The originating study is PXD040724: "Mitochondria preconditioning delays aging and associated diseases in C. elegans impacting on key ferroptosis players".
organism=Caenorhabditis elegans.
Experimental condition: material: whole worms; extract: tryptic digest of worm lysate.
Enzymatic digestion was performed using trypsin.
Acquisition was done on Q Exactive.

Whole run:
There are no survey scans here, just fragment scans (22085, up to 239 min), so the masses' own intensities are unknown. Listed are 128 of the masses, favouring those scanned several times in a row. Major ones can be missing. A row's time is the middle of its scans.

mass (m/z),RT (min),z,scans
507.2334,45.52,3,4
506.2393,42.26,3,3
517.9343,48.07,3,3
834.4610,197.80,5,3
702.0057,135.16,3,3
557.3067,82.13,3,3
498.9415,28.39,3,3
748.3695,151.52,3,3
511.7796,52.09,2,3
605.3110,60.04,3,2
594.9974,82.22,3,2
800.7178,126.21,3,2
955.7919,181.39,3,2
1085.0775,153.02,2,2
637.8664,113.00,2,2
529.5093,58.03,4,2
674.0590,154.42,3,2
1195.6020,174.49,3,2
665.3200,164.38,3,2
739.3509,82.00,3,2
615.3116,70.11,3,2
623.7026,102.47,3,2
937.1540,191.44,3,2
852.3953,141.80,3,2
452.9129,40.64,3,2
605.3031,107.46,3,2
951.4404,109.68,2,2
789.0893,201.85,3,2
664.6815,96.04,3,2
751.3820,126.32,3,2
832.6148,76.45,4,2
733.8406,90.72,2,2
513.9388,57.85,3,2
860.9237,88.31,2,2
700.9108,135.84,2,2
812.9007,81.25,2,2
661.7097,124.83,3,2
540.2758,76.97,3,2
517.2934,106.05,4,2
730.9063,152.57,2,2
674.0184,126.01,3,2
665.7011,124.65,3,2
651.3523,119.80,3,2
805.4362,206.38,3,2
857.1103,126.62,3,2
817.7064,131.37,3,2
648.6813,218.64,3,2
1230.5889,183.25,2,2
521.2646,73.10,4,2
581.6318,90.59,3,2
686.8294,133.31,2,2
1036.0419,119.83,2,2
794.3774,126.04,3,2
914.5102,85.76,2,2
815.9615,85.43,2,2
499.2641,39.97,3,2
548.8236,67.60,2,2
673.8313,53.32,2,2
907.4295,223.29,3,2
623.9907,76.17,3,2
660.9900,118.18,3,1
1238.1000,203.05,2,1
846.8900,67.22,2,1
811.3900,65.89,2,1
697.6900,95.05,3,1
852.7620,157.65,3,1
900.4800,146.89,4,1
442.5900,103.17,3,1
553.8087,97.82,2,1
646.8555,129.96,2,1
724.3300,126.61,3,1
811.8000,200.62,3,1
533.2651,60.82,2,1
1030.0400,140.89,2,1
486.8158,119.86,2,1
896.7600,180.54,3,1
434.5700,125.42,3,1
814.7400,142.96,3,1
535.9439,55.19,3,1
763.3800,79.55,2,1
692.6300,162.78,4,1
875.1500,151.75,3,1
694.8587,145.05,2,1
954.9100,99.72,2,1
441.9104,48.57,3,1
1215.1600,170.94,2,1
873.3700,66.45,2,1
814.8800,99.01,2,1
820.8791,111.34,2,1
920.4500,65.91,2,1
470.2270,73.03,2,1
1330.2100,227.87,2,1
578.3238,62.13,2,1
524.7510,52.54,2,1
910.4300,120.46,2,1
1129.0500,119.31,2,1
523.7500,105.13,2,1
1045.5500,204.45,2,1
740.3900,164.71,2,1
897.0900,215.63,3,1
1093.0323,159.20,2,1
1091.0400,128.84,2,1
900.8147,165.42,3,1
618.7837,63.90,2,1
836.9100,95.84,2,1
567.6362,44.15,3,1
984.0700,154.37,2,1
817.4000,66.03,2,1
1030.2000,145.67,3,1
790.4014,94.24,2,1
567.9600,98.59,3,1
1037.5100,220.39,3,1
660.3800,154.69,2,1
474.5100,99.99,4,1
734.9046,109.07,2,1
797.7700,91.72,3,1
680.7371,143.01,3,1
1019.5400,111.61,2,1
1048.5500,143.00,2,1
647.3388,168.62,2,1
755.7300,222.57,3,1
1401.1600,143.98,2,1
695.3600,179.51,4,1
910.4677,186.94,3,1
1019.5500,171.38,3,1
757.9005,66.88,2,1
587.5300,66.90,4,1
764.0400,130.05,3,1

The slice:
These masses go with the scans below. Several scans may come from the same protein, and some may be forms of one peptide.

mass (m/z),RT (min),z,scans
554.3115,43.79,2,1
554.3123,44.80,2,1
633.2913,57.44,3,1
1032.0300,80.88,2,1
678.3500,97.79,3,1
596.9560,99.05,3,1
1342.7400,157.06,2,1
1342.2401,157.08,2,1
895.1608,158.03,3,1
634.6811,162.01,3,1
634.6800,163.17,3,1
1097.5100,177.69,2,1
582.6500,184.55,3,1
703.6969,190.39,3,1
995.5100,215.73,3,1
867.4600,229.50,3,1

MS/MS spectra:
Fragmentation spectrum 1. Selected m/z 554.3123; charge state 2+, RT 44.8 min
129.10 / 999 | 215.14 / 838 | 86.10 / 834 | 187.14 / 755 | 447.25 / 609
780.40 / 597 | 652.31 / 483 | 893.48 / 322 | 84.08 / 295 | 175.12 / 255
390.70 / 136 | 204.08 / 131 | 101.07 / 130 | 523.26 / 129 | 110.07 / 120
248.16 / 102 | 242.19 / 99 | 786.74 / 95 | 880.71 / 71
Best candidate: TLIKEFSNR (99%)
Identified fragments: 175.12 [y1] | 523.26 [y4] | 652.31 [y5] | 780.40 [y6] | 390.70 [y6^2] | 893.48 [y7] | 447.25 [y7^2] | 215.14 [b2] | 187.14 [a2] | 242.19 [internal IK] | 84.08 [imm K-NH3] | 86.10 [imm L/I]

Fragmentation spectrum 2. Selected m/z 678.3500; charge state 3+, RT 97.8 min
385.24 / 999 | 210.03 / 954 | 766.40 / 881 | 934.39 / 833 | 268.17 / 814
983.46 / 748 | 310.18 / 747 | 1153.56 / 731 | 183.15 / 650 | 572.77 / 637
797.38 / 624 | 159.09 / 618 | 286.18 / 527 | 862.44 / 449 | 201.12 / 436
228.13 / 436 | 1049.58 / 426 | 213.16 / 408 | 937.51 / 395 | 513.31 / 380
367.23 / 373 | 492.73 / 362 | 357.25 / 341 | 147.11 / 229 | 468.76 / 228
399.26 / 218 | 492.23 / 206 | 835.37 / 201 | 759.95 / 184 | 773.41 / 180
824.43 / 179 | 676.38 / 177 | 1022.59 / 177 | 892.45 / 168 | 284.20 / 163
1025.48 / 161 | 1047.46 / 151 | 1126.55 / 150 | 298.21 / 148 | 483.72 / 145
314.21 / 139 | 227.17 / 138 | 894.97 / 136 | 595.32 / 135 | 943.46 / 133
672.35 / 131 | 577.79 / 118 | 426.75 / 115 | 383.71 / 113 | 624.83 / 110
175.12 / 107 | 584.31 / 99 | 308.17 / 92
Best candidate: TQRPPWIGLWSDREYK isolated at M+1 (99%)
Identified fragments: 147.11 [y1] | 310.18 [y2] | 595.32 [y4] | 797.38 [y6] | 983.46 [y7] | 492.23 [y7^2] | 1153.56 [y9] | 766.40 [b6] | 383.71 [b6^2] | 468.76 [b8^2] | 1049.58 [b9] | 943.46 [b15^2] | 483.72 [y7-NH3^2] | 624.83 [y10-H2O^2] | 862.44 [b7-NH3] | 672.35 [precursor-NH3^3] | 284.20 [internal IGL] | 159.09 [imm W]

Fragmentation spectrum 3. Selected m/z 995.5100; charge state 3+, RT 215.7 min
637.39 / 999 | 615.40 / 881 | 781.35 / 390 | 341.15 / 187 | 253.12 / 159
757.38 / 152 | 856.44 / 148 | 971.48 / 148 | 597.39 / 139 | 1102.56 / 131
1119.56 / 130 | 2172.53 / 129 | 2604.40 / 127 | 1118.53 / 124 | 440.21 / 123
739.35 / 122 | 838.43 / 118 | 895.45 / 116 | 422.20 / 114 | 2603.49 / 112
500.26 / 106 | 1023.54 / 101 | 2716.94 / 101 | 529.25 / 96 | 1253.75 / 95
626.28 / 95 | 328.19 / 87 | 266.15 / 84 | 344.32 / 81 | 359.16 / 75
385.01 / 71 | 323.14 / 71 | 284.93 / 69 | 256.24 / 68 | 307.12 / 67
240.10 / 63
Best candidate: EQTVADLVDFPVSFVESVKIPTAC(cam)VAY (90%)
Identified fragments: 253.12 [y2] | 781.35 [y7] | 359.16 [b3] | 757.38 [b7] | 856.44 [b8] | 971.48 [b9] | 1118.53 [b10] | 1102.56 [b20^2] | 240.10 [b2-H2O] | 341.15 [b3-H2O] | 440.21 [b4-H2O] | 626.28 [b6-H2O] | 739.35 [b7-H2O] | 838.43 [b8-H2O] | 328.19 [internal DLV]

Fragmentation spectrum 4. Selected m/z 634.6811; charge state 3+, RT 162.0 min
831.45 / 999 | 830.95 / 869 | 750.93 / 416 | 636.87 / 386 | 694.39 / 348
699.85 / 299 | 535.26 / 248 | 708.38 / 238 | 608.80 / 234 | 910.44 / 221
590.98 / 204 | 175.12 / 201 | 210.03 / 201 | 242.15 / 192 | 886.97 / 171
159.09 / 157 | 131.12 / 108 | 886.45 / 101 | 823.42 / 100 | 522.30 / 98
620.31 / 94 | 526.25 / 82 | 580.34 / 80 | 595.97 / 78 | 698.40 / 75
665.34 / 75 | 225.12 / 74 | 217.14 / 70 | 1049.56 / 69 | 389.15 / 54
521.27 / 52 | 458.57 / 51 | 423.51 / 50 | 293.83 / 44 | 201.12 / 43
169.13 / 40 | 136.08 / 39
Best candidate: IQC(cam)IDISMILAEAIRR (90%)
Identified fragments: 175.12 [y1] | 580.34 [y10^2] | 694.39 [y12^2] | 750.93 [y13^2] | 830.95 [y14^2] | 242.15 [b2] | 698.40 [y6-NH3] | 886.45 [y15-NH3^2] | 225.12 [b2-NH3] | 389.15 [internal C(cam)ID] | 831.45 [y14^2 iso1]

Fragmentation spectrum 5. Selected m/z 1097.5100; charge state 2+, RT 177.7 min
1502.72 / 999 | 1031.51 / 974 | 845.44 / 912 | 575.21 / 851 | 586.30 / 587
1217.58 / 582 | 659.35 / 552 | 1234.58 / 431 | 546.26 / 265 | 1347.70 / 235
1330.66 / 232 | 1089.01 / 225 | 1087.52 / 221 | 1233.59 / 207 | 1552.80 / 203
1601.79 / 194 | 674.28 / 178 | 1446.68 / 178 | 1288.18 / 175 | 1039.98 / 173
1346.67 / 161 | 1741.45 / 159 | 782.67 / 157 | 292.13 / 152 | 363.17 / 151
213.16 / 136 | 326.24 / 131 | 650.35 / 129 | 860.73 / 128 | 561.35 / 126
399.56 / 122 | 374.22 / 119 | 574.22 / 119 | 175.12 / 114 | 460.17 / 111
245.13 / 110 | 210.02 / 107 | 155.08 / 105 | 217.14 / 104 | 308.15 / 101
Best candidate: unknown

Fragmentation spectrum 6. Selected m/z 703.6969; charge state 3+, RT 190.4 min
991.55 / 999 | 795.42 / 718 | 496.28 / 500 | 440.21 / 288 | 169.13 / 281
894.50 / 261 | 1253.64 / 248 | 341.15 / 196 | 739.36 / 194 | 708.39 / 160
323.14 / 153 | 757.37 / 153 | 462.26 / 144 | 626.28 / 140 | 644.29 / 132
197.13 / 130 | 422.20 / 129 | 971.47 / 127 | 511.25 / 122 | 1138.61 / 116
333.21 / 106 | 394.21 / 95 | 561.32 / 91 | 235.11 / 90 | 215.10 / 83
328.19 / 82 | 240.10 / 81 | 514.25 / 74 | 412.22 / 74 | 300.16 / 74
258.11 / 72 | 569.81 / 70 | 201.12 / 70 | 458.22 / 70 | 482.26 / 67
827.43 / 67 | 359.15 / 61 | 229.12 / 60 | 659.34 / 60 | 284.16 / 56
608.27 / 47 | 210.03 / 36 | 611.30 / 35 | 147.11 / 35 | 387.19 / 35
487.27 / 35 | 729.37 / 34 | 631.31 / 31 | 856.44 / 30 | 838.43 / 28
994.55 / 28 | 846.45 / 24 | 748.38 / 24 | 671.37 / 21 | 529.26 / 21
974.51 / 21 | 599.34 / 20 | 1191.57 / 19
Relative to scan 3, this peptide measures about 875.44 Da lighter. Recurring here: that scan's b3, b7, b8 and b9.
Best candidate: EQTVADLVDFPVSFVESVK (99%)
Identified fragments: 147.11 [y1] | 333.21 [y3] | 462.26 [y4] | 561.32 [y5] | 708.39 [y6] | 795.42 [y7] | 894.50 [y8] | 991.55 [y9] | 496.28 [y9^2] | 1138.61 [y10] | 569.81 [y10^2] | 1253.64 [y11] | 258.11 [b2] | 359.15 [b3] | 458.22 [b4] | 529.26 [b5] | 644.29 [b6] | 757.37 [b7] | 856.44 [b8] | 971.47 [b9] | 974.51 [y9-NH3] | 487.27 [y9-H2O^2] | 240.10 [b2-H2O] | 341.15 [b3-H2O] | 440.21 [b4-H2O] | 511.25 [b5-H2O] | 626.28 [b6-H2O] | 739.36 [b7-H2O] | 838.43 [b8-H2O] | 169.13 [internal PV-CO] | 197.13 [internal PV] | 201.12 [internal TV] | 215.10 [internal VD] | 229.12 [internal DL] | 235.11 [internal SF] | 284.16 [internal PVS] | 300.16 [internal ADL] | 328.19 [internal DLV] | 387.19 [internal TVAD] | 659.34 [internal PVSFVE]

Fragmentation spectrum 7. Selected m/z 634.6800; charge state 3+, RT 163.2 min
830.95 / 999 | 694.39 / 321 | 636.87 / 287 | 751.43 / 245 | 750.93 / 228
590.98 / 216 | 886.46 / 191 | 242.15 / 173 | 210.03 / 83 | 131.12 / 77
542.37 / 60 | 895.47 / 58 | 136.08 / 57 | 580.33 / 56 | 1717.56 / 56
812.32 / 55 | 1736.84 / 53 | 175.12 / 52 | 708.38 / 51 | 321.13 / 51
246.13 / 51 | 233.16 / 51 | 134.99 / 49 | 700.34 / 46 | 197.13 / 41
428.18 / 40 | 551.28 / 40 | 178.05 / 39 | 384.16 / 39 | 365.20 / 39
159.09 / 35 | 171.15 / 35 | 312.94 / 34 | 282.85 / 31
The same precursor as scan 4. Recurring here: that scan's b2, y1, y10^2, y12^2, y13^2 and y14^2.
Best candidate: IQC(cam)IDISMILAEAIRR (90%)
Identified fragments: 175.12 [y1] | 580.33 [y10^2] | 636.87 [y11^2] | 694.39 [y12^2] | 750.93 [y13^2] | 830.95 [y14^2] | 242.15 [b2] | 886.46 [y15-NH3^2] | 751.43 [y13^2 iso1]

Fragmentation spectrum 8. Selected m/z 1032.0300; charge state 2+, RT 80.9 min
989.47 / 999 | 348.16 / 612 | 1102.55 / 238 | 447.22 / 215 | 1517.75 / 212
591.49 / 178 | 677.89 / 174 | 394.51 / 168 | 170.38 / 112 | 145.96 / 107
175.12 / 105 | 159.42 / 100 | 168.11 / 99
Best candidate: FEAVVVTNTIPQDENMKK (90%)
Identified fragments: 989.47 [y8] | 1102.55 [y9] | 1517.75 [y13] | 348.16 [b3] | 447.22 [b4]

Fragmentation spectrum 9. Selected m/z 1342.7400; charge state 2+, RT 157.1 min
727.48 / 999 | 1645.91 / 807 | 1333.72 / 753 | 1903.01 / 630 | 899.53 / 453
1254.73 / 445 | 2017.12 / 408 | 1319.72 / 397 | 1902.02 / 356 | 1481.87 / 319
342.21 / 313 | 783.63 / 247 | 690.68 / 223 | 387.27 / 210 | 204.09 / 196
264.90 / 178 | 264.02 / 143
Best candidate: KVNPTELEQYNIEILGDNLIVIR isolated at M+1 (80%); else KVNPTELEQ(deam)YNIEILGDNLIVIR (5%)
Identified fragments (best match): 387.27 [y3] | 727.48 [y6] | 899.53 [y8] | 1481.87 [y13] | 1902.02 [y16] | 342.21 [b3] | 1333.72 [precursor-NH3^2] | 1903.01 [y16 iso1]

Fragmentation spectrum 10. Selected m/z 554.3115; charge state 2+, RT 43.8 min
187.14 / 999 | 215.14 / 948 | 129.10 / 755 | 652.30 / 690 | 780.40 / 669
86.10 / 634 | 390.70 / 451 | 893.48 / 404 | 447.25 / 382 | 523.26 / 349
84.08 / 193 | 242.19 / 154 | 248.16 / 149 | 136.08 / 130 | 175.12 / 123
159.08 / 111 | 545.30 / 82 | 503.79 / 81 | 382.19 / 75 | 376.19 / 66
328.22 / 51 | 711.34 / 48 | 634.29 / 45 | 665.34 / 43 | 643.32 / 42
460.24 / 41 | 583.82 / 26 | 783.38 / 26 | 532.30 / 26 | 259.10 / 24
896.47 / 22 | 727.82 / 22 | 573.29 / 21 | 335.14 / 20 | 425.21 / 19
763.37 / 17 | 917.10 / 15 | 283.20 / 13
Same precursor as scan 1. Shared peaks include that scan's b2, y1, y4, y5, y6, y6^2, y7 and y7^2.
Best candidate: TLIKEFSNR (99%)
Identified fragments: 175.12 [y1] | 376.19 [y3] | 523.26 [y4] | 652.30 [y5] | 780.40 [y6] | 390.70 [y6^2] | 893.48 [y7] | 447.25 [y7^2] | 503.79 [y8^2] | 215.14 [b2] | 328.22 [b3] | 634.29 [y5-H2O] | 763.37 [y6-NH3] | 382.19 [y6-NH3^2] | 187.14 [a2] | 545.30 [precursor-H2O^2] | 242.19 [internal IK] | 84.08 [imm K-NH3] | 86.10 [imm L/I]

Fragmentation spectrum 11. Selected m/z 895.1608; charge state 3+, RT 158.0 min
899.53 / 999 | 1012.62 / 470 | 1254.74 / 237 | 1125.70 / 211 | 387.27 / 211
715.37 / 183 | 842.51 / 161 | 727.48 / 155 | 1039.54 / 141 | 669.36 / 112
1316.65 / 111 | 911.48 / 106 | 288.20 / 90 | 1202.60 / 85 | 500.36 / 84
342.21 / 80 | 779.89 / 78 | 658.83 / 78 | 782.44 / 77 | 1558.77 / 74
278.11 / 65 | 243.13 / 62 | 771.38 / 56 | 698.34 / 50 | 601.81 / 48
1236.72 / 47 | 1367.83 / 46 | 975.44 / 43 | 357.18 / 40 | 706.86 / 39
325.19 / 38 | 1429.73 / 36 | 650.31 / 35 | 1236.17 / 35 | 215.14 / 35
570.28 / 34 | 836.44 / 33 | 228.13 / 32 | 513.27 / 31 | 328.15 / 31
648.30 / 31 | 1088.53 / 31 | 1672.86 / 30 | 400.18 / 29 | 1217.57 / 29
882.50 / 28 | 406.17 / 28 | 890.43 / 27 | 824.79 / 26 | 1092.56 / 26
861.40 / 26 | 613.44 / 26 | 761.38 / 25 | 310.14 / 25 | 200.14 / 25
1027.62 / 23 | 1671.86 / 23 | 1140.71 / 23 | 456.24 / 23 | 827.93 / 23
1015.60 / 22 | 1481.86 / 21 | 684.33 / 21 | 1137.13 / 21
Best candidate: KVNPTELEQYNIEILGDNLIVIR (99%)
Identified fragments: 288.20 [y2] | 387.27 [y3] | 500.36 [y4] | 613.44 [y5] | 727.48 [y6] | 842.51 [y7] | 899.53 [y8] | 1012.62 [y9] | 1125.70 [y10] | 1254.74 [y11] | 1367.83 [y12] | 1481.86 [y13] | 342.21 [b3] | 669.36 [b6] | 782.44 [b7] | 911.48 [b8] | 456.24 [b8^2] | 1039.54 [b9] | 1202.60 [b10] | 601.81 [b10^2] | 1316.65 [b11] | 658.83 [b11^2] | 1429.73 [b12] | 715.37 [b12^2] | 1558.77 [b13] | 779.89 [b13^2] | 1671.86 [b14] | 836.44 [b14^2] | 1092.56 [b19^2] | 882.50 [y8-NH3] | 1236.72 [y11-H2O] | 325.19 [b3-NH3] | 650.31 [b11-NH3^2] | 706.86 [b12-NH3^2] | 771.38 [b13-NH3^2] | 200.14 [internal NI-CO] | 215.14 [internal EL-CO] | 228.13 [internal NI] | 243.13 [internal EL] | 278.11 [internal YN] | 310.14 [internal PTE-H2O] | 328.15 [internal PTE] | 357.18 [internal NIE] | 400.18 [internal LGDN] | 406.17 [internal QYN] | 570.28 [internal PTELE] | 698.34 [internal PTELEQ] | 1672.86 [b14 iso1]

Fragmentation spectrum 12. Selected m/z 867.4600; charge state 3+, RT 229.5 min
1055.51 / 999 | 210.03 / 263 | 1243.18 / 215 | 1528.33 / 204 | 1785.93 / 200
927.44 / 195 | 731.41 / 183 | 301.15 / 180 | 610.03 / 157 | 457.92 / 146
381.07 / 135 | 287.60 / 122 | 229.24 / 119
Best candidate: SNVALGTTAAIFTAILGAFWQYQR isolated at M+1 (60%)
Identified fragments: 927.44 [y6] | 1055.51 [y8] | 301.15 [b3]

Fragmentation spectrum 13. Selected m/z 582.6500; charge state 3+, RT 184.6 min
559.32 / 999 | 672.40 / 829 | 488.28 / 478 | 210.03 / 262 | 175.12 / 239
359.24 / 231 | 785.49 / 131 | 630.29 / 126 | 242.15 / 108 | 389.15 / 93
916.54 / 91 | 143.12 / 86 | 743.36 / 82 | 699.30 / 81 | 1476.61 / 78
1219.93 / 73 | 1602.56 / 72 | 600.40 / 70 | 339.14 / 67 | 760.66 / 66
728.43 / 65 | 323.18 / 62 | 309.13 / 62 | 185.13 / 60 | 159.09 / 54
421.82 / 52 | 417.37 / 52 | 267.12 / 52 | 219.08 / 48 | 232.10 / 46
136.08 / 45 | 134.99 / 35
Best candidate: IQC(cam)IDISMILAEAIR (99%)
Identified fragments: 175.12 [y1] | 359.24 [y3] | 488.28 [y4] | 559.32 [y5] | 672.40 [y6] | 785.49 [y7] | 242.15 [b2] | 630.29 [b5] | 185.13 [internal LA] | 219.08 [internal SM] | 389.15 [internal C(cam)ID]

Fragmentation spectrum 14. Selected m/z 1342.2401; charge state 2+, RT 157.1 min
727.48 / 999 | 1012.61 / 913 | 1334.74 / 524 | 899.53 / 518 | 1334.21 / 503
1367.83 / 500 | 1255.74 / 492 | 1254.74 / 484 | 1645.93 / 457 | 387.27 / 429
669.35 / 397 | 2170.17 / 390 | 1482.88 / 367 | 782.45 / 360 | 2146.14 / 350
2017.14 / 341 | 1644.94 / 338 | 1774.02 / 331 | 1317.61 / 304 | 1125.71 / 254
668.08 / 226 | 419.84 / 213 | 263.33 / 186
Same neutral mass as scan 11, in a different charge state. The peaks in common include that scan's b7, y3, y6, y8, y9, y10, y11 and y12.
Best candidate: KVNPTELEQYNIEILGDNLIVIR (90%)
Identified fragments: 387.27 [y3] | 727.48 [y6] | 899.53 [y8] | 1012.61 [y9] | 1125.71 [y10] | 1254.74 [y11] | 1367.83 [y12] | 1644.94 [y14] | 669.35 [b6] | 782.45 [b7] | 1255.74 [y11 iso1] | 1645.93 [y14 iso1]

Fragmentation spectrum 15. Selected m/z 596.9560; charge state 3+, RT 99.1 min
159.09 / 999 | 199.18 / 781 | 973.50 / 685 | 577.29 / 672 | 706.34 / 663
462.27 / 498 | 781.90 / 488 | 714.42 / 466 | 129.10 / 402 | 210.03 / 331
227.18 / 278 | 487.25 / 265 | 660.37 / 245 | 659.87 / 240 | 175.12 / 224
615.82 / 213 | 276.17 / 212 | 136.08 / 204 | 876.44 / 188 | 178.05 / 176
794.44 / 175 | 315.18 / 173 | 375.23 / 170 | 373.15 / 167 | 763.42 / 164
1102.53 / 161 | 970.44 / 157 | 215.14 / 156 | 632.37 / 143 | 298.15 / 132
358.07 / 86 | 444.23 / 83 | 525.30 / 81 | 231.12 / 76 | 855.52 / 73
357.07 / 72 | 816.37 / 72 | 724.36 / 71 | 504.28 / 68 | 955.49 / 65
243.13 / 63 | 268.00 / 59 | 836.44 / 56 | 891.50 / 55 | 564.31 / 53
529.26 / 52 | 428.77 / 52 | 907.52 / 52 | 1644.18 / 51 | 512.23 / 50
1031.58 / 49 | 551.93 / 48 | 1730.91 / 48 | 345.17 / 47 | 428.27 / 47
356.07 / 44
Best candidate: ADWWKEPGLEDSVTR (99%)
Identified fragments: 175.12 [y1] | 276.17 [y2] | 375.23 [y3] | 462.27 [y4] | 577.29 [y5] | 706.34 [y6] | 876.44 [y8] | 973.50 [y9] | 487.25 [y9^2] | 1102.53 [y10] | 615.82 [y11^2] | 373.15 [b3] | 816.37 [b6] | 970.44 [b8] | 955.49 [y9-H2O] | 215.14 [internal LE-CO] | 243.13 [internal LE] | 315.18 [internal WK] | 444.23 [internal WKE] | 159.09 [imm W]

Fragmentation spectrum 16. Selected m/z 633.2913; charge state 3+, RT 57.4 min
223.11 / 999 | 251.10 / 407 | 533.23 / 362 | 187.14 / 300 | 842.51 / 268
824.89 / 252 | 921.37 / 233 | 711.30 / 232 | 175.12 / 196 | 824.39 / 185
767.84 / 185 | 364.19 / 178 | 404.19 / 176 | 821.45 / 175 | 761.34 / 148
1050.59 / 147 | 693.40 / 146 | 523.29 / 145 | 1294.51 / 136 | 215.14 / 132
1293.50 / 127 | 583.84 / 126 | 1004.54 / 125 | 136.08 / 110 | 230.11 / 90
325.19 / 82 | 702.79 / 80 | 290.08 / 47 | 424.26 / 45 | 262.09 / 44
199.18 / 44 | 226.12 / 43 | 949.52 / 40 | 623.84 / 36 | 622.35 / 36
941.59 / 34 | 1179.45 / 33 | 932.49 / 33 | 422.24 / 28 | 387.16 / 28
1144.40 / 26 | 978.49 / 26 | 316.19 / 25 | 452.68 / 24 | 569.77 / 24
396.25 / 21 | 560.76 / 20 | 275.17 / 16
Best candidate: SYLLKNEEC(cam)EVENDR (99%)
Identified fragments: 175.12 [y1] | 404.19 [y3] | 533.23 [y4] | 761.34 [y6] | 921.37 [y7] | 1179.45 [y9] | 1293.50 [y10] | 711.30 [y11^2] | 767.84 [y12^2] | 824.39 [y13^2] | 251.10 [b2] | 364.19 [b3] | 387.16 [y3-NH3] | 452.68 [y7-NH3^2] | 702.79 [y11-NH3^2] | 560.76 [b9-NH3^2] | 223.11 [a2] | 262.09 [internal EC(cam)-CO] | 290.08 [internal EC(cam)] | 136.08 [imm Y] | 824.89 [y13^2 iso1] | 1294.51 [y10 iso1]

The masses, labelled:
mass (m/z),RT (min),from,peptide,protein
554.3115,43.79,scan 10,TLIKEFSNR,vit-3 (or a close relative)
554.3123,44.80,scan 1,TLIKEFSNR,vit-3 (or a close relative)
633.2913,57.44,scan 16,SYLLKNEEC(cam)EVENDR,vit-3 (or a close relative)
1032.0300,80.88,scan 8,FEAVVVTNTIPQDENMKK,prps-1
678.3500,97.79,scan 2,TQRPPWIGLWSDREYK isolated at M+1,nduf-11
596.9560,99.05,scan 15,ADWWKEPGLEDSVTR,nduf-11
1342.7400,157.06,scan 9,KVNPTELEQYNIEILGDNLIVIR isolated at M+1 (uncertain),vit-3 (or a close relative)
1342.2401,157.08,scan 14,KVNPTELEQYNIEILGDNLIVIR,vit-3 (or a close relative)
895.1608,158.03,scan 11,KVNPTELEQYNIEILGDNLIVIR,vit-3 (or a close relative)
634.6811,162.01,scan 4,IQC(cam)IDISMILAEAIRR,prps-1
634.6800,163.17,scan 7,IQC(cam)IDISMILAEAIRR,prps-1
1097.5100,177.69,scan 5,unknown,-
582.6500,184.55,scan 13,IQC(cam)IDISMILAEAIR,prps-1
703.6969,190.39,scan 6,EQTVADLVDFPVSFVESVK,vit-3 (or a close relative)
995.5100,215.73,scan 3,EQTVADLVDFPVSFVESVKIPTAC(cam)VAY,vit-3 (or a close relative)
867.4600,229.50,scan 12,SNVALGTTAAIFTAILGAFWQYQR isolated at M+1 (uncertain),"nduf-11, if the peptide is right"

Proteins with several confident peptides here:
- Scans 1, 3, 6, 9, 10, 11, 14 and 16: 5 peptides of Vitellogenin-3 (vit-3, Q9N4J2). These scans cover residues 1386-1408, 1466-1480, 1523-1531 and 1577-1603 of its 1603 residues. Each could also come from a close relative.
- Scans 2 and 15: 2 peptides of Complex I-B14.7 (nduf-11, Q17512). These scans cover residues 14-29 and 32-46 of its 327 residues. Scan 12 may belong here too.
- Scans 4, 7, 8 and 13: 3 peptides of ribose-phosphate diphosphokinase (prps-1, Q6AHR3). These scans cover residues 393-410 and 414-429 of its 446 residues.